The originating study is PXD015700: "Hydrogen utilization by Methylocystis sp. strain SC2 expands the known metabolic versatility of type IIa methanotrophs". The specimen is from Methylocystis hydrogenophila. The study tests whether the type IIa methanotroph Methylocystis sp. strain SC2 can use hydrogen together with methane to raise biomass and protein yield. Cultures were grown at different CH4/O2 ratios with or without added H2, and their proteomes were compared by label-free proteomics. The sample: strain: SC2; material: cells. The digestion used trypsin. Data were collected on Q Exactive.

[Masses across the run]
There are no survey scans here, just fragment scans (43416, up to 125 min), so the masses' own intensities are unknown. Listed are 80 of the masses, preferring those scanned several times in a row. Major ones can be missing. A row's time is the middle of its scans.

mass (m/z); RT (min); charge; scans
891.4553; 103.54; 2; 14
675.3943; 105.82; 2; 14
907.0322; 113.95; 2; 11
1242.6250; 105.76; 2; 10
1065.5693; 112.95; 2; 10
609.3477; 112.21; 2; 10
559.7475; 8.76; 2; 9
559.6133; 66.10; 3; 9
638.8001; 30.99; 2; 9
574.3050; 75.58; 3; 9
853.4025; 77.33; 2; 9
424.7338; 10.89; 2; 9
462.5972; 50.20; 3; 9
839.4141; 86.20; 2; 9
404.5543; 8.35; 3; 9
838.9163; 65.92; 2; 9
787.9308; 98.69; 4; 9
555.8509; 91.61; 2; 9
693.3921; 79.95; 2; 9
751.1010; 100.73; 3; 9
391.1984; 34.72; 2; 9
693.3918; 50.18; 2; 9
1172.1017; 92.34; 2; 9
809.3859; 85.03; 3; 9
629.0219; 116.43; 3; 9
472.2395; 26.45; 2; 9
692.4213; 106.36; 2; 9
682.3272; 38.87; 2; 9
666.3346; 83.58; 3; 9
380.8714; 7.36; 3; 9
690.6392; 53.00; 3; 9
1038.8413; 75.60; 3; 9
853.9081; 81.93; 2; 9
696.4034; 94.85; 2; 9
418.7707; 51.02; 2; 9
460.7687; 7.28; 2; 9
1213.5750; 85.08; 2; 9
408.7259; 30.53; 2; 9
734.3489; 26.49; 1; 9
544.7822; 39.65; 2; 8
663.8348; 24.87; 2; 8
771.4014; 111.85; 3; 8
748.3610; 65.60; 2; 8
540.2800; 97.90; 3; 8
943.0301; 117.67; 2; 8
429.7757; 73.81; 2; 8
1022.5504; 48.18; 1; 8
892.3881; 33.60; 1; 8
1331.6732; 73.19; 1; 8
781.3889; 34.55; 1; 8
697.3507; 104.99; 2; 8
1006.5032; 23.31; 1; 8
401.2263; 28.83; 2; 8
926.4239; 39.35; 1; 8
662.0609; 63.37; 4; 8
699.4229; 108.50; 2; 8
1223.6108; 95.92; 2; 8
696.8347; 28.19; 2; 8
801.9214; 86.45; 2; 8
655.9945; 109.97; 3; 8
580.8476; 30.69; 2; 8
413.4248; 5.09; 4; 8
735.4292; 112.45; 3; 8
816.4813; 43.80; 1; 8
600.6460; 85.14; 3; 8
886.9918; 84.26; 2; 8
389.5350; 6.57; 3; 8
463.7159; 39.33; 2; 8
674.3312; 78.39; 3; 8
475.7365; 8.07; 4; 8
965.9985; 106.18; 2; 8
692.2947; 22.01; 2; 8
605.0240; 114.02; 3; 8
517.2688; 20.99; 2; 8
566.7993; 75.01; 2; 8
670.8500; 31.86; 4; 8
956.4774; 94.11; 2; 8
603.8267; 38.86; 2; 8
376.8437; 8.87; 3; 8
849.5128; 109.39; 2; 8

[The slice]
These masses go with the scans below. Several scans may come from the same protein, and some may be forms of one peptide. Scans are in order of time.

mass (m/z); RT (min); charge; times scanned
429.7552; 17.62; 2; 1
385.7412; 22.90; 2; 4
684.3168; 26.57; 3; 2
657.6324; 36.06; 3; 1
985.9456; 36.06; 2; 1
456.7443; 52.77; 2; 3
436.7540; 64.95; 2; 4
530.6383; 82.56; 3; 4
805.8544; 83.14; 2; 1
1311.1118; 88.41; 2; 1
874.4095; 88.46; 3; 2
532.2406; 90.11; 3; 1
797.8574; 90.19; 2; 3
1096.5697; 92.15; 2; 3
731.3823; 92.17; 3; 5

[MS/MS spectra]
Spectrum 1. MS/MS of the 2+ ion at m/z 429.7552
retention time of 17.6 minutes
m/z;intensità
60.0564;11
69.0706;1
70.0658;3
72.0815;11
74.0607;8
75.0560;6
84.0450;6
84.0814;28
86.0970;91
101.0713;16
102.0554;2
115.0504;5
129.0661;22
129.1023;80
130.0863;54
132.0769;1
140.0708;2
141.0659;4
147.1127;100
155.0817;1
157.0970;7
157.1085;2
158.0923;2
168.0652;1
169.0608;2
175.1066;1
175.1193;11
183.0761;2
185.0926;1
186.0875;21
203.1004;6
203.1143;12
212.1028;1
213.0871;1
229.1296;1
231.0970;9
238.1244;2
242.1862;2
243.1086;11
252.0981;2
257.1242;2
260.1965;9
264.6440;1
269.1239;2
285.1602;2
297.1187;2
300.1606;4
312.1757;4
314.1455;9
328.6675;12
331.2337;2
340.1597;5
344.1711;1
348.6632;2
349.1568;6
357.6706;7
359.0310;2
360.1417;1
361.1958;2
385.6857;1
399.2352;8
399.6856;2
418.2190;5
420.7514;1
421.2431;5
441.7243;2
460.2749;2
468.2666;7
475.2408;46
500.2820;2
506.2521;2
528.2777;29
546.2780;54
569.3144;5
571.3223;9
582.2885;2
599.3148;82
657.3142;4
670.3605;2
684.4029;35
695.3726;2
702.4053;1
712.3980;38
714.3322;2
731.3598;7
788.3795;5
Peaks accounted for:
| m/z | ion |
|---|---|
| 147.1127 | y1 |
| 260.1965 | y2 |
| 331.2337 | y3 |
| 460.2749 | y4 |
| 702.4053 | y6 |
| 399.2352 | b3 |
| 528.2777 | b4 |
| 264.6440 | b4++ |
| 599.3148 | b5 |
| 300.1606 | b5++ |
| 712.3980 | b6 |
| 129.1023 | y1-H2O |
| 130.0863 | y1-NH3 |
| 242.1862 | y2-H2O |
| 582.2885 | b5-NH3 |
| 695.3726 | b6-NH3 |
| 500.2820 | a4 |
| 571.3223 | a5 |
| 684.4029 | a6 |
| 420.7514 | precursor-H2O++ |
| 421.2431 | precursor-NH3++ |
| 84.0450 | immonium E-H2O |
| 84.0814 | immonium K-NH3 |
| 86.0970 | immonium L/I |
| 102.0554 | immonium E |
Best candidate: RIEEAIK
Confidence: high, 95%

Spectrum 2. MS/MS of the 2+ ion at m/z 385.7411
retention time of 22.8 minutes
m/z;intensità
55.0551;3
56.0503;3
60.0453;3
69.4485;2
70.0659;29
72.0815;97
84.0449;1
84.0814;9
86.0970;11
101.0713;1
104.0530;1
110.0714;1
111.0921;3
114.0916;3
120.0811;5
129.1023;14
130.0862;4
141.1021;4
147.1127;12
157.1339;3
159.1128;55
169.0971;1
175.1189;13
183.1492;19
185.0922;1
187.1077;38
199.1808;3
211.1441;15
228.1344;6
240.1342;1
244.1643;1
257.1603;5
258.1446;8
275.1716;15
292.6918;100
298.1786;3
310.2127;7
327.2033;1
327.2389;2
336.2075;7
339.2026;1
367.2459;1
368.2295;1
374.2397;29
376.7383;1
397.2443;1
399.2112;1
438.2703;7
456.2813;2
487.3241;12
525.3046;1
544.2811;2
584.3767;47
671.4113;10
Peaks accounted for:
| m/z | ion |
|---|---|
| 147.1127 | y1 |
| 275.1716 | y2 |
| 374.2397 | y3 |
| 487.3241 | y4 |
| 244.1643 | y4++ |
| 584.3767 | y5 |
| 292.6918 | y5++ |
| 671.4113 | y6 |
| 336.2075 | y6++ |
| 187.1077 | b2 |
| 397.2443 | b4 |
| 129.1023 | y1-H2O |
| 130.0862 | y1-NH3 |
| 257.1603 | y2-H2O |
| 258.1446 | y2-NH3 |
| 327.2033 | y6-H2O++ |
| 169.0971 | b2-H2O |
| 159.1128 | a2 |
| 376.7383 | precursor-H2O++ |
| 183.1492 | int. PI-CO |
| 185.0922 | int. SP |
| 211.1441 | int. PI |
| 228.1344 | int. VQ |
| 298.1786 | int. SPI |
| 310.2127 | int. PIV |
| 438.2703 | int. PIVQ |
| 60.0453 | immonium S |
| 70.0659 | immonium P |
| 72.0815 | immonium V |
| 84.0449 | immonium Q-NH3 |
| 84.0814 | immonium K-NH3 |
| 86.0970 | immonium L/I |
| 101.0713 | immonium Q |
Best candidate: VSPIVQK
Confidence: very high, 99%

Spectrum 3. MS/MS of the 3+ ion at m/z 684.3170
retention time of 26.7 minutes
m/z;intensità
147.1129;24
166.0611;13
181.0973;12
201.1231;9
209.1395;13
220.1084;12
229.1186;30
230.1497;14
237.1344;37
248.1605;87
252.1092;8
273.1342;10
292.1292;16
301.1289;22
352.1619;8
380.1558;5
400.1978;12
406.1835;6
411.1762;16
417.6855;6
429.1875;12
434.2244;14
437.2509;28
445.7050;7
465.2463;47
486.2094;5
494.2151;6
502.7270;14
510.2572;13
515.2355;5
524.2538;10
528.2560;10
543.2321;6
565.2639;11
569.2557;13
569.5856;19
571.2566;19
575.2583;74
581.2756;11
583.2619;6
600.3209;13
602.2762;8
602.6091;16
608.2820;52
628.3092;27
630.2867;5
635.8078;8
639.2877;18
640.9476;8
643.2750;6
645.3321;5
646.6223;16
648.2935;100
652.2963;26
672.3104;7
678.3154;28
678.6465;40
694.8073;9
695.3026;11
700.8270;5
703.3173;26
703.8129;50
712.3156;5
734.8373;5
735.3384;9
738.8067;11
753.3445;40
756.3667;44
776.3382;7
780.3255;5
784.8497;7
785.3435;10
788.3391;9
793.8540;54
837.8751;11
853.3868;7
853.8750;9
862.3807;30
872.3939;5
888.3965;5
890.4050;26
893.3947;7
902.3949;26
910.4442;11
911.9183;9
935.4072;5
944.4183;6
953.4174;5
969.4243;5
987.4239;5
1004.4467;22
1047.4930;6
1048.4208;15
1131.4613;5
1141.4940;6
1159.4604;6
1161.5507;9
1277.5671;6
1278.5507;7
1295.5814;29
Peaks accounted for:
| m/z | ion |
|---|---|
| 147.1129 | y1 |
| 248.1605 | y2 |
| 434.2244 | y4 |
| 565.2639 | y5 |
| 652.2963 | y6 |
| 753.3445 | y7 |
| 890.4050 | y8 |
| 445.7050 | y8++ |
| 1004.4467 | y9 |
| 502.7270 | y9++ |
| 571.2566 | y10++ |
| 1295.5814 | y12 |
| 648.2935 | y12++ |
| 712.3156 | y13++ |
| 793.8540 | y14++ |
| 862.3807 | y15++ |
| 575.2583 | y15+++ |
| 911.9183 | y16++ |
| 608.2820 | y16+++ |
| 969.4243 | y17++ |
| 646.6223 | y17+++ |
| 229.1186 | b2 |
| 465.2463 | b4 |
| 628.3092 | b5 |
| 756.3667 | b6 |
| 910.4442 | b8 |
| 1047.4930 | b9 |
| 524.2538 | b9++ |
| 1161.5507 | b10 |
| 581.2756 | b10++ |
| 837.8751 | b15++ |
| 902.3949 | b16++ |
| 230.1497 | y2-H2O |
| 735.3384 | y7-H2O |
| 872.3939 | y8-H2O |
| 987.4239 | y9-NH3 |
| 494.2151 | y9-NH3++ |
| 1277.5671 | y12-H2O |
| 1278.5507 | y12-NH3 |
| 639.2877 | y12-H2O++ |
| 703.3173 | y13-H2O++ |
| 703.8129 | y13-NH3++ |
| 784.8497 | y14-H2O++ |
| 785.3435 | y14-NH3++ |
| 853.3868 | y15-H2O++ |
| 853.8750 | y15-NH3++ |
| 734.8373 | b13-H2O++ |
| 893.3947 | b16-H2O++ |
| 201.1231 | a2 |
| 437.2509 | a4 |
| 678.3154 | precursor-H2O+++ |
| 678.6465 | precursor-NH3+++ |
| 209.1395 | int. VH-CO |
| 237.1344 | int. VH |
| 252.1092 | int. HN |
| 273.1342 | int. HY-CO |
| 292.1292 | int. YQ |
| 301.1289 | int. HY |
| 352.1619 | int. DVH |
| 400.1978 | int. VHY |
| 406.1835 | int. PGHN |
| 429.1875 | int. HYQ |
| 528.2560 | int. VHYQ |
Best candidate: LDVHYQPGHNHTSMGETK
Confidence: very high, 99%

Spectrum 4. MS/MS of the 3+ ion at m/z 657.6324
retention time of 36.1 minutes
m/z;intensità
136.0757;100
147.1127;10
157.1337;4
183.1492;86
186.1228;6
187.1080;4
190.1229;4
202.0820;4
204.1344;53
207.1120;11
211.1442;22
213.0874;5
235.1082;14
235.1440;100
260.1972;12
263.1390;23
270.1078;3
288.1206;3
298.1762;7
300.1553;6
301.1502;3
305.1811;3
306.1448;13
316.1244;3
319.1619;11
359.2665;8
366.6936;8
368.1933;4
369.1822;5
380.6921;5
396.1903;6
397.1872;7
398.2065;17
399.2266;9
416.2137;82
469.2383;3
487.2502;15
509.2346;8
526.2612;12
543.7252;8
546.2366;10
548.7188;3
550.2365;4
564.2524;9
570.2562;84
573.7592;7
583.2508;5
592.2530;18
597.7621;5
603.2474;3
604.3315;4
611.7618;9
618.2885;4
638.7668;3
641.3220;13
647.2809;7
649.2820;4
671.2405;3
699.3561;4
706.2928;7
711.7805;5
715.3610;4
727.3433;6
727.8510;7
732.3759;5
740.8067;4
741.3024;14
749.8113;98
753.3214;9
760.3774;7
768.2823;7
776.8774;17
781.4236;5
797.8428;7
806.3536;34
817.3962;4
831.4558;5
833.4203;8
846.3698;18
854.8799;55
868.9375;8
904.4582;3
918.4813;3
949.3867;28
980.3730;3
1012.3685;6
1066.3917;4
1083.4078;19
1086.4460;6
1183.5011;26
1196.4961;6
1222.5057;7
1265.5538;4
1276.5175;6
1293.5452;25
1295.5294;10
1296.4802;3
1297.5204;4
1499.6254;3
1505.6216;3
Peaks accounted for:
| m/z | ion |
|---|---|
| 147.1127 | y1 |
| 204.1344 | y2 |
| 319.1619 | y3 |
| 416.2137 | y4 |
| 487.2502 | y5 |
| 618.2885 | y6 |
| 949.3867 | y9 |
| 1086.4460 | y10 |
| 543.7252 | y10++ |
| 1183.5011 | y11 |
| 592.2530 | y11++ |
| 706.2928 | y13++ |
| 749.8113 | y14++ |
| 806.3536 | y15++ |
| 854.8799 | y16++ |
| 570.2562 | y16+++ |
| 263.1390 | b2 |
| 186.1228 | y2-H2O |
| 187.1080 | y2-NH3 |
| 301.1502 | y3-H2O |
| 398.2065 | y4-H2O |
| 469.2383 | y5-H2O |
| 583.2508 | y11-H2O++ |
| 740.8067 | y14-H2O++ |
| 741.3024 | y14-NH3++ |
| 797.8428 | y15-NH3++ |
| 846.3698 | y16-NH3++ |
| 235.1440 | a2 |
| 183.1492 | int. PI-CO |
| 202.0820 | int. SN |
| 211.1442 | int. PI |
| 213.0874 | int. PD |
| 270.1078 | int. PDG |
| 298.1762 | int. PIS |
| 316.1244 | int. SNN |
| 526.2612 | int. PISNN |
| 136.0757 | immonium Y |
Best candidate: YVPISNNPHGC(cam)NMAPDGK
Confidence: very high, 99%

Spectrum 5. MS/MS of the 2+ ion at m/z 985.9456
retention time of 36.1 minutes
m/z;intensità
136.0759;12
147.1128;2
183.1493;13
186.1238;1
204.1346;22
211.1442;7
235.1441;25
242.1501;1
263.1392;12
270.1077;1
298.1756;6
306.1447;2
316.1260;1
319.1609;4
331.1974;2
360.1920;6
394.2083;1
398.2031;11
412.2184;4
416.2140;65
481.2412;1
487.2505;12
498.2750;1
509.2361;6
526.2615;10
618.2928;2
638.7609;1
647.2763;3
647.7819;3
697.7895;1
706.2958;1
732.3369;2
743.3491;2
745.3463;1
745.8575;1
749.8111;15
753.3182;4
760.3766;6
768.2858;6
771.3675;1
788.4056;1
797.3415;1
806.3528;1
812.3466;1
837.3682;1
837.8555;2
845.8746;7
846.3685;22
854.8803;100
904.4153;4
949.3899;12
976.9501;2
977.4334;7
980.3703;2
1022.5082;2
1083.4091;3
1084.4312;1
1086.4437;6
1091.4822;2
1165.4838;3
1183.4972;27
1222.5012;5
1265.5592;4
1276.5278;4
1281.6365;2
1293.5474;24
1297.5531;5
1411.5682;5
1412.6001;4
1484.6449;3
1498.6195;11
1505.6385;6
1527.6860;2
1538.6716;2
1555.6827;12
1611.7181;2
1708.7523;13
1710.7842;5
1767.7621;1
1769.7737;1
The same neutral mass as scan 4, in a different charge state and at about the same time. The peaks in common include scan 4's y6, y9, y10, y11, y13++, y14++, y15++ and y16++.
Peaks accounted for:
| m/z | ion |
|---|---|
| 147.1128 | y1 |
| 204.1346 | y2 |
| 319.1609 | y3 |
| 416.2140 | y4 |
| 487.2505 | y5 |
| 618.2928 | y6 |
| 732.3369 | y7 |
| 949.3899 | y9 |
| 1086.4437 | y10 |
| 1183.4972 | y11 |
| 1297.5531 | y12 |
| 706.2958 | y13++ |
| 1498.6195 | y14 |
| 749.8111 | y14++ |
| 806.3528 | y15++ |
| 1708.7523 | y16 |
| 854.8803 | y16++ |
| 904.4153 | y17++ |
| 263.1392 | b2 |
| 360.1920 | b3 |
| 1022.5082 | b9 |
| 1484.6449 | b13 |
| 1555.6827 | b14 |
| 1767.7621 | b16 |
| 186.1238 | y2-H2O |
| 398.2031 | y4-H2O |
| 1165.4838 | y11-H2O |
| 697.7895 | y13-NH3++ |
| 797.3415 | y15-H2O++ |
| 845.8746 | y16-H2O++ |
| 846.3685 | y16-NH3++ |
| 771.3675 | b7-NH3 |
| 235.1441 | a2 |
| 1527.6860 | a14 |
| 976.9501 | precursor-H2O++ |
| 977.4334 | precursor-NH3++ |
| 183.1493 | int. PI-CO |
| 211.1442 | int. PI |
| 270.1077 | int. PDG |
| 298.1756 | int. PIS |
| 316.1260 | int. SNN |
| 412.2184 | int. PISN |
| 526.2615 | int. PISNN |
| 136.0759 | immonium Y |
Best candidate: YVPISNNPHGC(cam)NMAPDGK
Confidence: very high, 99%

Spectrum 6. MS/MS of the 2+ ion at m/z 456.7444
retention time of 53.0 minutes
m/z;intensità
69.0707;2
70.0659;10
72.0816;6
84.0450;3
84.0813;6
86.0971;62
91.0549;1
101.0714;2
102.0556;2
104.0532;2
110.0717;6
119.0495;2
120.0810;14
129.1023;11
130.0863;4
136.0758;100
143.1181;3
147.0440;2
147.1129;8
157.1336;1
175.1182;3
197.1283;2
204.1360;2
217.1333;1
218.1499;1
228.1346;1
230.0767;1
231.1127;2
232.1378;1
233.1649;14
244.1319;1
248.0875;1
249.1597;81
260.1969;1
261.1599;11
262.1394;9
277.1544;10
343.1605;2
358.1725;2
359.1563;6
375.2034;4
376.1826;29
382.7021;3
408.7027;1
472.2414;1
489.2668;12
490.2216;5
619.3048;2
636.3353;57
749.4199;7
Peaks accounted for:
| m/z | ion |
|---|---|
| 147.1129 | y1 |
| 262.1394 | y2 |
| 376.1826 | y3 |
| 489.2668 | y4 |
| 636.3353 | y5 |
| 749.4199 | y6 |
| 277.1544 | b2 |
| 129.1023 | y1-H2O |
| 130.0863 | y1-NH3 |
| 244.1319 | y2-H2O |
| 358.1725 | y3-H2O |
| 359.1563 | y3-NH3 |
| 472.2414 | y4-NH3 |
| 619.3048 | y5-NH3 |
| 249.1597 | a2 |
| 228.1346 | int. IN |
| 230.0767 | int. ND |
| 233.1649 | int. IF-CO |
| 261.1599 | int. IF |
| 343.1605 | int. IND |
| 375.2034 | int. FIN |
| 84.0813 | immonium K-NH3 |
| 86.0971 | immonium L/I |
| 120.0810 | immonium F |
| 136.0758 | immonium Y |
Best candidate: YIFINDK
Confidence: very high, 99%

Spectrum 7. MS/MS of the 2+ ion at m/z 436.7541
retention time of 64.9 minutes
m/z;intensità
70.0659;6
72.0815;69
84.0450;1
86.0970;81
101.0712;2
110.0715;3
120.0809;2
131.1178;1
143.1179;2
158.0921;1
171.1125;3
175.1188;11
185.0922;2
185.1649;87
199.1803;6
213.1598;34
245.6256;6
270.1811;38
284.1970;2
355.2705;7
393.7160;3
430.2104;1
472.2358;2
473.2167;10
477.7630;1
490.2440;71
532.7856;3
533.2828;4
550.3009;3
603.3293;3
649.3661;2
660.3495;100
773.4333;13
Peaks accounted for:
| m/z | ion |
|---|---|
| 175.1188 | y1 |
| 490.2440 | y4 |
| 245.6256 | y4++ |
| 603.3293 | y5 |
| 660.3495 | y6 |
| 773.4333 | y7 |
| 213.1598 | b2 |
| 270.1811 | b3 |
| 158.0921 | y1-NH3 |
| 472.2358 | y4-H2O |
| 473.2167 | y4-NH3 |
| 185.1649 | a2 |
| 143.1179 | int. LG-CO |
| 171.1125 | int. LG |
| 185.0922 | int. PS |
| 284.1970 | int. LGL |
| 70.0659 | immonium P |
| 72.0815 | immonium V |
| 86.0970 | immonium L/I |
Best candidate: VLGLPSMR
Confidence: very high, 99%

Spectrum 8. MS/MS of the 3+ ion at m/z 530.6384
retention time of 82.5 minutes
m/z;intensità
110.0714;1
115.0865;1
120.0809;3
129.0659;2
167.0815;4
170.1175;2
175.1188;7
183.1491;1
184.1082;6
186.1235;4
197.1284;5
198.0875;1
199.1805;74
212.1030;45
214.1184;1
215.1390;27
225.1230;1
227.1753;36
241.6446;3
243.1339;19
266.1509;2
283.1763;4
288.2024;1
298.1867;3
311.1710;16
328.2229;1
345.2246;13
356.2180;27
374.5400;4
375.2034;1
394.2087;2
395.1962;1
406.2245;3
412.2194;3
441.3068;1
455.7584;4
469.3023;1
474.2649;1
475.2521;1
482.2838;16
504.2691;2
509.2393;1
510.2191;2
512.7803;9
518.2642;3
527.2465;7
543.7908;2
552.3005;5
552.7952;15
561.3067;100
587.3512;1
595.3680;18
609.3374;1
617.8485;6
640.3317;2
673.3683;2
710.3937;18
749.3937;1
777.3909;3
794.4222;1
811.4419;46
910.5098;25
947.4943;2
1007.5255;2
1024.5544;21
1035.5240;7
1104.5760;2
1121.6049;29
Peaks accounted for:
| m/z | ion |
|---|---|
| 175.1188 | y1 |
| 288.2024 | y2 |
| 345.2246 | y3 |
| 482.2838 | y4 |
| 241.6446 | y4++ |
| 595.3680 | y5 |
| 298.1867 | y5++ |
| 710.3937 | y6 |
| 811.4419 | y7 |
| 406.2245 | y7++ |
| 910.5098 | y8 |
| 455.7584 | y8++ |
| 1024.5544 | y9 |
| 512.7803 | y9++ |
| 1121.6049 | y10 |
| 561.3067 | y10++ |
| 617.8485 | y11++ |
| 227.1753 | b2 |
| 356.2180 | b3 |
| 469.3023 | b4 |
| 794.4222 | y7-NH3 |
| 1007.5255 | y9-NH3 |
| 504.2691 | y9-NH3++ |
| 1104.5760 | y10-NH3 |
| 552.3005 | y10-H2O++ |
| 552.7952 | y10-NH3++ |
| 609.3374 | y11-NH3++ |
| 673.3683 | y12-H2O++ |
| 199.1805 | a2 |
| 328.2229 | a3 |
| 441.3068 | a4 |
| 184.1082 | int. PN-CO |
| 186.1235 | int. NV-CO |
| 212.1030 | int. PN |
| 214.1184 | int. NV |
| 215.1390 | int. IE-CO |
| 225.1230 | int. IE-H2O |
| 243.1339 | int. IE |
| 311.1710 | int. PNV |
| 412.2194 | int. PNVT |
| 527.2465 | int. PNVTD |
| 640.3317 | int. PNVTDI |
| 110.0714 | immonium H |
Best candidate: IIEIPNVTDIHGLR
Confidence: very high, 99%

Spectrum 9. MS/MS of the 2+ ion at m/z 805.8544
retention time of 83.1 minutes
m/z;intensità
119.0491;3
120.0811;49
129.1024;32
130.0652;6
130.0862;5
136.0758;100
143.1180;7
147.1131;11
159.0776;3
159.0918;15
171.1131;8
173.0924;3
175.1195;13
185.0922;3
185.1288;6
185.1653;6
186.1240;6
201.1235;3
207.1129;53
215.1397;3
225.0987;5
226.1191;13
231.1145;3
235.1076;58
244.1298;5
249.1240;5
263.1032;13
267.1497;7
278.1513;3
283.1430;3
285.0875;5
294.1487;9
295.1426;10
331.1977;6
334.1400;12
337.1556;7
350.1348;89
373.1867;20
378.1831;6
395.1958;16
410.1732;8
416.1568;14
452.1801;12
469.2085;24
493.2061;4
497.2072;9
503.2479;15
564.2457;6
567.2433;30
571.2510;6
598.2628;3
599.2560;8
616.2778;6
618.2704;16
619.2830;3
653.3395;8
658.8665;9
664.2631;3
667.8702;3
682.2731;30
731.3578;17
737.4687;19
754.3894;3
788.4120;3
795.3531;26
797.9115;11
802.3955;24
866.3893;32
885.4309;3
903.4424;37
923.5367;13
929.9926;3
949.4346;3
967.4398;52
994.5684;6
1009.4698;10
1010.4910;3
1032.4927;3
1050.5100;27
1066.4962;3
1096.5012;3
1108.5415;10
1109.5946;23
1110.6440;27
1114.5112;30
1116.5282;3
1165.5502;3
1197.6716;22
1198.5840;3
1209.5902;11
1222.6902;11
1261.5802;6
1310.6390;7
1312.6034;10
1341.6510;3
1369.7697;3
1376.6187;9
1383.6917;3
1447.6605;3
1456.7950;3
Peaks accounted for:
| m/z | ion |
|---|---|
| 147.1131 | y1 |
| 294.1487 | y2 |
| 395.1958 | y3 |
| 567.2433 | y5 |
| 682.2731 | y6 |
| 795.3531 | y7 |
| 866.3893 | y8 |
| 967.4398 | y9 |
| 1114.5112 | y10 |
| 1261.5802 | y11 |
| 1376.6187 | y12 |
| 1447.6605 | y13 |
| 235.1076 | b2 |
| 350.1348 | b3 |
| 497.2072 | b4 |
| 129.1024 | y1-H2O |
| 130.0862 | y1-NH3 |
| 331.1977 | y3-CH4SO |
| 503.2479 | y5-CH4SO |
| 618.2704 | y6-CH4SO |
| 664.2631 | y6-H2O |
| 731.3578 | y7-CH4SO |
| 802.3955 | y8-CH4SO |
| 903.4424 | y9-CH4SO |
| 949.4346 | y9-H2O |
| 1050.5100 | y10-CH4SO |
| 1096.5012 | y10-H2O |
| 1312.6034 | y12-CH4SO |
| 207.1129 | a2 |
| 469.2085 | a4 |
| 173.0924 | int. TA |
| 185.1288 | int. AI |
| 231.1145 | int. FT-H2O |
| 249.1240 | int. FT |
| 263.1032 | int. DF |
| 267.1497 | int. FF-CO |
| 295.1426 | int. FF |
| 334.1400 | int. ADF |
| 410.1732 | int. DFF |
| 120.0811 | immonium F |
| 136.0758 | immonium Y |
Best candidate: YADFFTAIDGDTM(ox)K
Confidence: very high, 99%

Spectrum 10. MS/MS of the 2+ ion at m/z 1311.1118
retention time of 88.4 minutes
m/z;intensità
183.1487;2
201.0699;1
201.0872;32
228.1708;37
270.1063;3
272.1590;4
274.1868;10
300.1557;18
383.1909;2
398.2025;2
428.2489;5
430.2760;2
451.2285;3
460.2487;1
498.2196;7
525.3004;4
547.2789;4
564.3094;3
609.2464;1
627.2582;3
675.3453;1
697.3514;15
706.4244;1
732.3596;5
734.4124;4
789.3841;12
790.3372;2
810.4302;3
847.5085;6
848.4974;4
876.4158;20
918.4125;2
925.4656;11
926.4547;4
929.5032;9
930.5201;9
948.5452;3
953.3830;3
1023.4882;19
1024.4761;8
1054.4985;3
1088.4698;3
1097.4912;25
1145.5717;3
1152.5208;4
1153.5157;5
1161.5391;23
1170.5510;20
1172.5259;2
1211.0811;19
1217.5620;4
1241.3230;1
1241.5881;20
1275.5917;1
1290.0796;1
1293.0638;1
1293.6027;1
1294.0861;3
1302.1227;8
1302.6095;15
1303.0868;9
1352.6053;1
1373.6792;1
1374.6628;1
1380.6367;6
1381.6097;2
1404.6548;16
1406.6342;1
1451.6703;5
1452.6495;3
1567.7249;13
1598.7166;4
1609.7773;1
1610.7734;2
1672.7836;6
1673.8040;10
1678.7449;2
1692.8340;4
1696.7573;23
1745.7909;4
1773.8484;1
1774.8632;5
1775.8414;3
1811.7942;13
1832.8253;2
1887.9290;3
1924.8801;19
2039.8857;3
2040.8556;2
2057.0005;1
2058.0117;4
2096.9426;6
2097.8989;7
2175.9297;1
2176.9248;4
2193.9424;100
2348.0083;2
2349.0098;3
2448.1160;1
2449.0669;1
Peaks accounted for:
| m/z | ion |
|---|---|
| 274.1868 | y2 |
| 460.2487 | y4 |
| 547.2789 | y5 |
| 675.3453 | y6 |
| 732.3596 | y7 |
| 789.3841 | y8 |
| 876.4158 | y9 |
| 1023.4882 | y10 |
| 1170.5510 | y11 |
| 1241.5881 | y12 |
| 1404.6548 | y13 |
| 1567.7249 | y14 |
| 1696.7573 | y15 |
| 1811.7942 | y16 |
| 1924.8801 | y17 |
| 2039.8857 | y18 |
| 2096.9426 | y19 |
| 2193.9424 | y20 |
| 1097.4912 | y20++ |
| 1161.5391 | y21++ |
| 1211.0811 | y22++ |
| 1275.5917 | y23++ |
| 201.0872 | b2 |
| 300.1557 | b3 |
| 428.2489 | b4 |
| 525.3004 | b5 |
| 697.3514 | b7 |
| 810.4302 | b8 |
| 925.4656 | b9 |
| 1054.4985 | b10 |
| 1217.5620 | b11 |
| 1380.6367 | b12 |
| 1451.6703 | b13 |
| 1598.7166 | b14 |
| 1745.7909 | b15 |
| 1832.8253 | b16 |
| 2348.0083 | b22 |
| 1152.5208 | y11-H2O |
| 1153.5157 | y11-NH3 |
| 1678.7449 | y15-H2O |
| 2175.9297 | y20-H2O |
| 2176.9248 | y20-NH3 |
| 1088.4698 | y20-H2O++ |
| 564.3094 | b6-H2O |
| 272.1590 | a3 |
| 1302.1227 | precursor-H2O++ |
| 1302.6095 | precursor-NH3++ |
| 228.1708 | int. VK |
| 270.1063 | int. PGD |
| 383.1909 | int. PGDL |
| 398.2025 | int. KPGD |
| 498.2196 | int. PGDLD |
| 627.2582 | int. PGDLDE |
| 2349.0098 | b22 isotope |
Best candidate: AEVKPGDLDEYYAFFSGGQSGEVR
Confidence: very high, 99%

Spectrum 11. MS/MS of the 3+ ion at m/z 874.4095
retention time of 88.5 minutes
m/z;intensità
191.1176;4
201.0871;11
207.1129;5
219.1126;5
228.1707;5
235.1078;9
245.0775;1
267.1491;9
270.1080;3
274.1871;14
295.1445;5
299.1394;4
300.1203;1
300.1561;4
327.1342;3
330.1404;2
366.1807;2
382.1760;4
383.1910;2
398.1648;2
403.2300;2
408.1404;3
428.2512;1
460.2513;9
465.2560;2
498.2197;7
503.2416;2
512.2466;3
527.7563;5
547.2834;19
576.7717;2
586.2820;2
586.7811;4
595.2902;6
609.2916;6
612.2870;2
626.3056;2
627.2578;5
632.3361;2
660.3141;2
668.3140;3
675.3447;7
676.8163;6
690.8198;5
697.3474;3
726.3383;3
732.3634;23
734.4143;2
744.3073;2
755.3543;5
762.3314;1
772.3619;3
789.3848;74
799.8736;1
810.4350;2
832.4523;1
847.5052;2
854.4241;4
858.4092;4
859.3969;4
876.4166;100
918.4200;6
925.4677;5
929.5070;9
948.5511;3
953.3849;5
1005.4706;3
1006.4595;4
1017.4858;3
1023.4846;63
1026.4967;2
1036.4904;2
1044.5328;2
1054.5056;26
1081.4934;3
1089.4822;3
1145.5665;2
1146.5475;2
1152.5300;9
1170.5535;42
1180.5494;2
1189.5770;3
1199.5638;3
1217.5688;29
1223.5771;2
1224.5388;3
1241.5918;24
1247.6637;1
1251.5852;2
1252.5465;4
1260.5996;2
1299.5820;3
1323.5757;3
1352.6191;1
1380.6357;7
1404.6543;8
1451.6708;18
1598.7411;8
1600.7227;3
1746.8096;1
Same neutral mass as scan 10, at another charge and at about the same time. The peaks in common include that scan's y6, y7, y8, y9, y10, y11, y12 and y13.
Peaks accounted for:
| m/z | ion |
|---|---|
| 274.1871 | y2 |
| 403.2300 | y3 |
| 460.2513 | y4 |
| 547.2834 | y5 |
| 675.3447 | y6 |
| 732.3634 | y7 |
| 789.3848 | y8 |
| 876.4166 | y9 |
| 1023.4846 | y10 |
| 512.2466 | y10++ |
| 1170.5535 | y11 |
| 1241.5918 | y12 |
| 1404.6543 | y13 |
| 201.0871 | b2 |
| 300.1561 | b3 |
| 428.2512 | b4 |
| 697.3474 | b7 |
| 810.4350 | b8 |
| 925.4677 | b9 |
| 1054.5056 | b10 |
| 527.7563 | b10++ |
| 1217.5688 | b11 |
| 609.2916 | b11++ |
| 1380.6357 | b12 |
| 690.8198 | b12++ |
| 1451.6708 | b13 |
| 726.3383 | b13++ |
| 1598.7411 | b14 |
| 799.8736 | b14++ |
| 1081.4934 | b20++ |
| 772.3619 | y8-NH3 |
| 858.4092 | y9-H2O |
| 859.3969 | y9-NH3 |
| 1005.4706 | y10-H2O |
| 1006.4595 | y10-NH3 |
| 503.2416 | y10-H2O++ |
| 576.7717 | y11-H2O++ |
| 1223.5771 | y12-H2O |
| 1036.4904 | b10-H2O |
| 1199.5638 | b11-H2O |
| 1189.5770 | a11 |
| 191.1176 | int. AF-CO |
| 207.1129 | int. YA-CO |
| 219.1126 | int. AF |
| 228.1707 | int. VK |
| 235.1078 | int. YA |
| 245.0775 | int. DE |
| 267.1491 | int. FF-CO |
| 270.1080 | int. PGD |
| 295.1445 | int. FF |
| 299.1394 | int. YY-CO |
| 327.1342 | int. YY |
| 330.1404 | int. SGGQ |
| 366.1807 | int. AFF |
| 382.1760 | int. YAF |
| 383.1910 | int. PGDL |
| 408.1404 | int. DEY |
| 498.2197 | int. PGDLD |
| 627.2578 | int. PGDLDE |
Best candidate: AEVKPGDLDEYYAFFSGGQSGEVR
Confidence: very high, 99%

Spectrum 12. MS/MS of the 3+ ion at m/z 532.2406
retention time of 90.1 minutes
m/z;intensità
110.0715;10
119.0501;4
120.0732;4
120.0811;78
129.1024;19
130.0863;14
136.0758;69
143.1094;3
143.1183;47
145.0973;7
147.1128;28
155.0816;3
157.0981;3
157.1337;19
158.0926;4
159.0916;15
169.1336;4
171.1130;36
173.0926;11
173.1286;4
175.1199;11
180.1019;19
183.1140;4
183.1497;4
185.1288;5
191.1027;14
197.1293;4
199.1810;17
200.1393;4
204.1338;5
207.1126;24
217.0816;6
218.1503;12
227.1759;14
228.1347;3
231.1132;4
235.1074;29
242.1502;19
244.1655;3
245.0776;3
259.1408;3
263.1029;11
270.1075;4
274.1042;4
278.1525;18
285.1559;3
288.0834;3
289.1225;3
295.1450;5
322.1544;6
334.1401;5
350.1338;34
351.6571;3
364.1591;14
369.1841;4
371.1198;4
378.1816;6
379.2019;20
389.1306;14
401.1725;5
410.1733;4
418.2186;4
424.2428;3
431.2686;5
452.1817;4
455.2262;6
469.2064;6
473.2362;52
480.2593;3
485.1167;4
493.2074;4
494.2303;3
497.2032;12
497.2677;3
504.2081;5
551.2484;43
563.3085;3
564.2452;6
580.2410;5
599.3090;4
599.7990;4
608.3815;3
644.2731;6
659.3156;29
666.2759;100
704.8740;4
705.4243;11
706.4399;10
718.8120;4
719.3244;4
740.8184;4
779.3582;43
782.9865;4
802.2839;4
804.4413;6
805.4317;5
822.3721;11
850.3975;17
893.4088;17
Against scan 9, this peptide measures about 15.99 Da lighter. Shared peaks include scan 9's b2, b3, b4 and y1. Shifted by that mass: scan 9's y2 to 278.1525, y3 to 379.2019, y5 to 551.2484, y6 to 666.2759, y7 to 779.3582.
Peaks accounted for:
| m/z | ion |
|---|---|
| 147.1128 | y1 |
| 278.1525 | y2 |
| 379.2019 | y3 |
| 494.2303 | y4 |
| 551.2484 | y5 |
| 666.2759 | y6 |
| 779.3582 | y7 |
| 850.3975 | y8 |
| 235.1074 | b2 |
| 350.1338 | b3 |
| 497.2032 | b4 |
| 644.2731 | b5 |
| 129.1024 | y1-H2O |
| 130.0863 | y1-NH3 |
| 207.1126 | a2 |
| 469.2064 | a4 |
| 145.0973 | int. TA-CO |
| 155.0816 | int. TA-H2O |
| 157.1337 | int. AI-CO |
| 173.0926 | int. TA |
| 185.1288 | int. AI |
| 217.0816 | int. DT |
| 263.1029 | int. DF |
| 274.1042 | int. GDT |
| 288.0834 | int. DGD |
| 295.1450 | int. FF |
| 334.1401 | int. ADF |
| 389.1306 | int. DGDT |
| 410.1733 | int. DFF |
| 120.0811 | immonium F |
| 136.0758 | immonium Y |
Best candidate: YADFFTAIDGDTMK
Confidence: very high, 99%

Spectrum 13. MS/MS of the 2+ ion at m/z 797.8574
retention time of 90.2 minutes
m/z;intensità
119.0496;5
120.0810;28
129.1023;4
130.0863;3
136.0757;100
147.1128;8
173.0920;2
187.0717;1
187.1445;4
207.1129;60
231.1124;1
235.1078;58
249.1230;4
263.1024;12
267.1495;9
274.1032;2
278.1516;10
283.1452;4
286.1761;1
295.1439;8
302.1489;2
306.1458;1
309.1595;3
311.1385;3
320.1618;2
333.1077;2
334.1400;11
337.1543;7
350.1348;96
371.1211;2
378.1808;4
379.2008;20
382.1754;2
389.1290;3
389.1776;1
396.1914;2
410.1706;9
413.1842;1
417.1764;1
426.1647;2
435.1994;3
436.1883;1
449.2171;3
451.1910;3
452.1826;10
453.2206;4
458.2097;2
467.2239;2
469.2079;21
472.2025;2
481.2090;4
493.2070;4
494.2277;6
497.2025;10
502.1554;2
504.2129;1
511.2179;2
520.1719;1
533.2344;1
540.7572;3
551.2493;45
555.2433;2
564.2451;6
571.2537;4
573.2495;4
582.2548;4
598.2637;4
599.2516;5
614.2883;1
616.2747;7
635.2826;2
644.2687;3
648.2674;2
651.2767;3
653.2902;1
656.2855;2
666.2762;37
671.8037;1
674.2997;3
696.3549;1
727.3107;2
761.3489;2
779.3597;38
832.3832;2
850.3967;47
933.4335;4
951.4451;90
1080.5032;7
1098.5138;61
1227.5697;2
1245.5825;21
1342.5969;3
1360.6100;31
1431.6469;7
Same neutral mass as scan 12, at another charge and at about the same time. Recurring here: scan 12's y1, y2, y3, y4, y5, y6, y7 and y8.
Peaks accounted for:
| m/z | ion |
|---|---|
| 147.1128 | y1 |
| 278.1516 | y2 |
| 379.2008 | y3 |
| 494.2277 | y4 |
| 551.2493 | y5 |
| 666.2762 | y6 |
| 779.3597 | y7 |
| 850.3967 | y8 |
| 951.4451 | y9 |
| 1098.5138 | y10 |
| 1245.5825 | y11 |
| 1360.6100 | y12 |
| 1431.6469 | y13 |
| 235.1078 | b2 |
| 350.1348 | b3 |
| 497.2025 | b4 |
| 644.2687 | b5 |
| 129.1023 | y1-H2O |
| 130.0863 | y1-NH3 |
| 533.2344 | y5-H2O |
| 648.2674 | y6-H2O |
| 761.3489 | y7-H2O |
| 832.3832 | y8-H2O |
| 933.4335 | y9-H2O |
| 467.2239 | y9-H2O++ |
| 1080.5032 | y10-H2O |
| 540.7572 | y10-H2O++ |
| 1227.5697 | y11-H2O |
| 614.2883 | y11-H2O++ |
| 1342.5969 | y12-H2O |
| 671.8037 | y12-H2O++ |
| 727.3107 | b6-H2O |
| 207.1129 | a2 |
| 469.2079 | a4 |
| 616.2747 | a5 |
| 173.0920 | int. TA |
| 187.0717 | int. AD |
| 231.1124 | int. FT-H2O |
| 249.1230 | int. FT |
| 263.1024 | int. DF |
| 267.1495 | int. FF-CO |
| 274.1032 | int. GDT |
| 286.1761 | int. TAI |
| 295.1439 | int. FF |
| 302.1489 | int. FTA-H2O |
| 320.1618 | int. FTA |
| 334.1400 | int. ADF |
| 378.1808 | int. FFT-H2O |
| 389.1290 | int. DGDT |
| 396.1914 | int. FFT |
| 410.1706 | int. DFF |
| 481.2090 | int. ADFF |
| 511.2179 | int. DFFT |
| 120.0810 | immonium F |
| 136.0757 | immonium Y |
Best candidate: YADFFTAIDGDTMK
Confidence: very high, 99%

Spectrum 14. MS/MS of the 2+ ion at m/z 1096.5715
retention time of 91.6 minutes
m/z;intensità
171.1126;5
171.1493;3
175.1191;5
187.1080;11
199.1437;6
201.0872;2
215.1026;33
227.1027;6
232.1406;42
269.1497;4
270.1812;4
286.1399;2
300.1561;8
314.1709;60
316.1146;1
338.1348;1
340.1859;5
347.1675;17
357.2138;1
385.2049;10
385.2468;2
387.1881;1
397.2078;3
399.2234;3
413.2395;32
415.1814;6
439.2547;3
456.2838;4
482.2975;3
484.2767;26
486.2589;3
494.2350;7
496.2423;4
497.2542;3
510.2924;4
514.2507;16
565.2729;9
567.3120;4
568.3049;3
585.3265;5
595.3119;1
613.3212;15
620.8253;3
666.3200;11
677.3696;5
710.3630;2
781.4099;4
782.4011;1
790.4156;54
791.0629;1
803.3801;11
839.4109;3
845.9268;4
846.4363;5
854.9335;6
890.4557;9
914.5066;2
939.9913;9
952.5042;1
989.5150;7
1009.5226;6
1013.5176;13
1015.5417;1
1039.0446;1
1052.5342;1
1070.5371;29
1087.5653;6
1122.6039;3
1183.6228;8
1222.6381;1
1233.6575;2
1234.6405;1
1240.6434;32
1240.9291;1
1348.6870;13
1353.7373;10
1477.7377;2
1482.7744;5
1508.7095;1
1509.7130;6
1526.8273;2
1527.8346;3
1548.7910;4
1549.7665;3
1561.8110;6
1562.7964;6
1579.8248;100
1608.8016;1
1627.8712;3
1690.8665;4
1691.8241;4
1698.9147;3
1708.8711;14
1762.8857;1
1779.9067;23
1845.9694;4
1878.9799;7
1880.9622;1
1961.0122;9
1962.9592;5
Peaks accounted for:
| m/z | ion |
|---|---|
| 175.1191 | y1 |
| 232.1406 | y2 |
| 347.1675 | y3 |
| 494.2350 | y4 |
| 565.2729 | y5 |
| 666.3200 | y6 |
| 803.3801 | y7 |
| 1013.5176 | y9 |
| 1070.5371 | y10 |
| 1183.6228 | y11 |
| 1240.6434 | y12 |
| 620.8253 | y12++ |
| 1353.7373 | y13 |
| 677.3696 | y13++ |
| 1482.7744 | y14 |
| 1579.8248 | y15 |
| 790.4156 | y15++ |
| 1708.8711 | y16 |
| 854.9335 | y16++ |
| 1779.9067 | y17 |
| 890.4557 | y17++ |
| 1878.9799 | y18 |
| 939.9913 | y18++ |
| 989.5150 | y19++ |
| 215.1026 | b2 |
| 314.1709 | b3 |
| 413.2395 | b4 |
| 484.2767 | b5 |
| 613.3212 | b6 |
| 839.4109 | b8 |
| 952.5042 | b9 |
| 1009.5226 | b10 |
| 1122.6039 | b11 |
| 1526.8273 | b15 |
| 1627.8712 | b16 |
| 1698.9147 | b17 |
| 1845.9694 | b18 |
| 1961.0122 | b19 |
| 1052.5342 | y10-H2O |
| 1222.6381 | y12-H2O |
| 1561.8110 | y15-H2O |
| 1562.7964 | y15-NH3 |
| 781.4099 | y15-H2O++ |
| 1690.8665 | y16-H2O |
| 1691.8241 | y16-NH3 |
| 845.9268 | y16-H2O++ |
| 1762.8857 | y17-NH3 |
| 595.3119 | b6-H2O |
| 187.1080 | a2 |
| 385.2468 | a4 |
| 456.2838 | a5 |
| 585.3265 | a6 |
| 1087.5653 | precursor-H2O++ |
| 171.1126 | int. VA |
| 171.1493 | int. VV-CO |
| 199.1437 | int. VV |
| 201.0872 | int. AE |
| 227.1027 | int. EP |
| 270.1812 | int. VVA |
| 300.1561 | int. VAE |
| 340.1859 | int. PEL |
| 397.2078 | int. VAEP |
| 399.2234 | int. VVAE |
| 510.2924 | int. PELGL |
| 567.3120 | int. PELGLG |
| 1527.8346 | b15 isotope |
Best candidate: DVVVAEPELGLGPLHTAFDGR
Confidence: very high, 99%

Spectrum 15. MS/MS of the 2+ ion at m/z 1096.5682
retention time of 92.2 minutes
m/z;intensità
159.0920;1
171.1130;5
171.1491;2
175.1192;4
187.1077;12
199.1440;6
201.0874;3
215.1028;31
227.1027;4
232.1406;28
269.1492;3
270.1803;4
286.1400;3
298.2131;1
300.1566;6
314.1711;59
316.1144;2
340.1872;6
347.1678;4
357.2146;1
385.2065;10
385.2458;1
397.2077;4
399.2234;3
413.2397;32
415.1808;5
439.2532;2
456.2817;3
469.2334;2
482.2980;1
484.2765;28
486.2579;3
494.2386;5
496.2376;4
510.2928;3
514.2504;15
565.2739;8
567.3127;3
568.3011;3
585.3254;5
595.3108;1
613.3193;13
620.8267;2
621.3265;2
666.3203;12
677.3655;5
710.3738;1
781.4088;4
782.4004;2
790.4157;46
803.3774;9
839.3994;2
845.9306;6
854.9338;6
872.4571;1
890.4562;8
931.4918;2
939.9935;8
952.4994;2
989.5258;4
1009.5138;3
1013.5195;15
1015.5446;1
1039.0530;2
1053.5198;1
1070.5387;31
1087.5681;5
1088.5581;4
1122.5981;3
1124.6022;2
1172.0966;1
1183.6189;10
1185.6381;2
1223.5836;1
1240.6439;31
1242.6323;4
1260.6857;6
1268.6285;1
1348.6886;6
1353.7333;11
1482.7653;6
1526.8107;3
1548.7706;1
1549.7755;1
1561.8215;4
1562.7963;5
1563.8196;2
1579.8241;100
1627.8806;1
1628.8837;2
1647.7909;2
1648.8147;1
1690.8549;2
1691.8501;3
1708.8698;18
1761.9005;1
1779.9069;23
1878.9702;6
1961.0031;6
Same precursor as scan 14. Shared peaks include that scan's y15++, y16, y16++, y17, y17++, y18, y18++ and y19++.
Peaks accounted for:
| m/z | ion |
|---|---|
| 175.1192 | y1 |
| 232.1406 | y2 |
| 347.1678 | y3 |
| 494.2386 | y4 |
| 565.2739 | y5 |
| 666.3203 | y6 |
| 803.3774 | y7 |
| 1013.5195 | y9 |
| 1070.5387 | y10 |
| 1183.6189 | y11 |
| 1240.6439 | y12 |
| 620.8267 | y12++ |
| 1353.7333 | y13 |
| 677.3655 | y13++ |
| 1482.7653 | y14 |
| 1579.8241 | y15 |
| 790.4157 | y15++ |
| 1708.8698 | y16 |
| 854.9338 | y16++ |
| 1779.9069 | y17 |
| 890.4562 | y17++ |
| 1878.9702 | y18 |
| 939.9935 | y18++ |
| 989.5258 | y19++ |
| 1039.0530 | y20++ |
| 215.1028 | b2 |
| 314.1711 | b3 |
| 413.2397 | b4 |
| 484.2765 | b5 |
| 613.3193 | b6 |
| 710.3738 | b7 |
| 952.4994 | b9 |
| 1009.5138 | b10 |
| 1122.5981 | b11 |
| 1526.8107 | b15 |
| 1627.8806 | b16 |
| 1961.0031 | b19 |
| 1053.5198 | y10-NH3 |
| 1561.8215 | y15-H2O |
| 1562.7963 | y15-NH3 |
| 781.4088 | y15-H2O++ |
| 1690.8549 | y16-H2O |
| 1691.8501 | y16-NH3 |
| 845.9306 | y16-H2O++ |
| 1761.9005 | y17-H2O |
| 595.3108 | b6-H2O |
| 187.1077 | a2 |
| 385.2458 | a4 |
| 456.2817 | a5 |
| 585.3254 | a6 |
| 1087.5681 | precursor-H2O++ |
| 171.1130 | int. VA |
| 171.1491 | int. VV-CO |
| 199.1440 | int. VV |
| 201.0874 | int. AE |
| 227.1027 | int. EP |
| 270.1803 | int. VVA |
| 298.2131 | int. VVV |
| 300.1566 | int. VAE |
| 340.1872 | int. PEL |
| 397.2077 | int. VAEP |
| 399.2234 | int. VVAE |
| 469.2334 | int. EPEL |
| 510.2928 | int. PELGL |
| 567.3127 | int. PELGLG |
| 621.3265 | y12++ isotope |
Best candidate: DVVVAEPELGLGPLHTAFDGR
Confidence: very high, 99%

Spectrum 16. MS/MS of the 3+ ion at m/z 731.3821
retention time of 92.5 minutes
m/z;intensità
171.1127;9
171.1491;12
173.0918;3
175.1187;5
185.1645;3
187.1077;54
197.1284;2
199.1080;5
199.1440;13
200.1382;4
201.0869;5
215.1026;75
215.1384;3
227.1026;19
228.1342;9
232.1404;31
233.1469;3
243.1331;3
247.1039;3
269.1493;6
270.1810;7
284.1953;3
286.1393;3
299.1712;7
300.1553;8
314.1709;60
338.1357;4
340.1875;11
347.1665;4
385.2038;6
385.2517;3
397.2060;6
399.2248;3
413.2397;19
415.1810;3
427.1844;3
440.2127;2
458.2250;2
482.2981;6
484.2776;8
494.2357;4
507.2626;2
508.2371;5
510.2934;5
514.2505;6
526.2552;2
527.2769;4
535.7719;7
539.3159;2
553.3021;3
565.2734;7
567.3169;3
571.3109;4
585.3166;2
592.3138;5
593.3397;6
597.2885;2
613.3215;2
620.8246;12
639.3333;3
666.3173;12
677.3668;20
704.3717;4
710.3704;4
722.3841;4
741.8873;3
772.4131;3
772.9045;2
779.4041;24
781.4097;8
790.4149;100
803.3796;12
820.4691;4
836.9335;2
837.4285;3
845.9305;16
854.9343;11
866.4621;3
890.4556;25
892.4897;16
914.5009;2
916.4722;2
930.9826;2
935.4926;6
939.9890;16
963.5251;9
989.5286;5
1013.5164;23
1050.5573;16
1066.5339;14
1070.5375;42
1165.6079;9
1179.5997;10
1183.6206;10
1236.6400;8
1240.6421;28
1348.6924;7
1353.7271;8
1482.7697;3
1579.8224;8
The same neutral mass as scan 15, at another charge and at about the same time. Recurring here: scan 15's y13++, y14, y15, y15++, y16++, y17++, y18++ and y19++.
Peaks accounted for:
| m/z | ion |
|---|---|
| 175.1187 | y1 |
| 232.1404 | y2 |
| 347.1665 | y3 |
| 494.2357 | y4 |
| 565.2734 | y5 |
| 666.3173 | y6 |
| 803.3796 | y7 |
| 916.4722 | y8 |
| 1013.5164 | y9 |
| 507.2626 | y9++ |
| 1070.5375 | y10 |
| 535.7719 | y10++ |
| 1183.6206 | y11 |
| 592.3138 | y11++ |
| 1240.6421 | y12 |
| 620.8246 | y12++ |
| 1353.7271 | y13 |
| 677.3668 | y13++ |
| 1482.7697 | y14 |
| 741.8873 | y14++ |
| 1579.8224 | y15 |
| 790.4149 | y15++ |
| 854.9343 | y16++ |
| 890.4556 | y17++ |
| 939.9890 | y18++ |
| 989.5286 | y19++ |
| 215.1026 | b2 |
| 314.1709 | b3 |
| 413.2397 | b4 |
| 484.2776 | b5 |
| 613.3215 | b6 |
| 710.3704 | b7 |
| 1165.6079 | y11-H2O |
| 781.4097 | y15-H2O++ |
| 845.9305 | y16-H2O++ |
| 930.9826 | y18-H2O++ |
| 187.1077 | a2 |
| 171.1127 | int. VA |
| 171.1491 | int. VV-CO |
| 173.0918 | int. TA |
| 199.1080 | int. EP-CO |
| 199.1440 | int. VV |
| 201.0869 | int. AE |
| 215.1384 | int. EL-CO |
| 227.1026 | int. EP |
| 228.1342 | int. GLG |
| 243.1331 | int. EL |
| 270.1810 | int. VVA |
| 284.1953 | int. LGL |
| 300.1553 | int. VAE |
| 340.1875 | int. PEL |
| 397.2060 | int. VAEP |
| 399.2248 | int. VVAE |
| 427.1844 | int. AEPE |
| 510.2934 | int. PELGL |
| 567.3169 | int. PELGLG |
Best candidate: DVVVAEPELGLGPLHTAFDGR
Confidence: very high, 99%

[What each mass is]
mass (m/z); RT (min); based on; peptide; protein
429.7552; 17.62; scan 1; RIEEAIK; nosZ
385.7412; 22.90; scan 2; VSPIVQK; nosZ
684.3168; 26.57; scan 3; LDVHYQPGHNHTSMGETK; nosZ
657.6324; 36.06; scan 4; YVPISNNPHGC(cam)NMAPDGK; nosZ
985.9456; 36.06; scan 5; YVPISNNPHGC(cam)NMAPDGK; nosZ
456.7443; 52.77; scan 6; YIFINDK; nosZ
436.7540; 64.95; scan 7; VLGLPSMR; nosZ
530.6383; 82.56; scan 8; IIEIPNVTDIHGLR; nosZ
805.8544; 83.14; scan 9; YADFFTAIDGDTM(ox)K; nosZ
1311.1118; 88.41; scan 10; AEVKPGDLDEYYAFFSGGQSGEVR; nosZ
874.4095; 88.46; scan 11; AEVKPGDLDEYYAFFSGGQSGEVR; nosZ
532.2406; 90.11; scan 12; YADFFTAIDGDTMK; nosZ
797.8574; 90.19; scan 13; YADFFTAIDGDTMK; nosZ
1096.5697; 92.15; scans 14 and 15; DVVVAEPELGLGPLHTAFDGR; nosZ
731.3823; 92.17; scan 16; DVVVAEPELGLGPLHTAFDGR; nosZ

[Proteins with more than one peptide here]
- Scans 1, 2, 3, 4, 5, 6, 7, 8, 9, 10, 11, 12, 13, 14, 15 and 16: 10 peptides of Nitrous-oxide reductase (nosZ, A0A9W6GZE9, Methylocystis echinoides). These scans cover residues 56-87, 153-159, 177-190, 226-239, 293-299, 323-340, 372-392 and 422-446 of its 642 residues.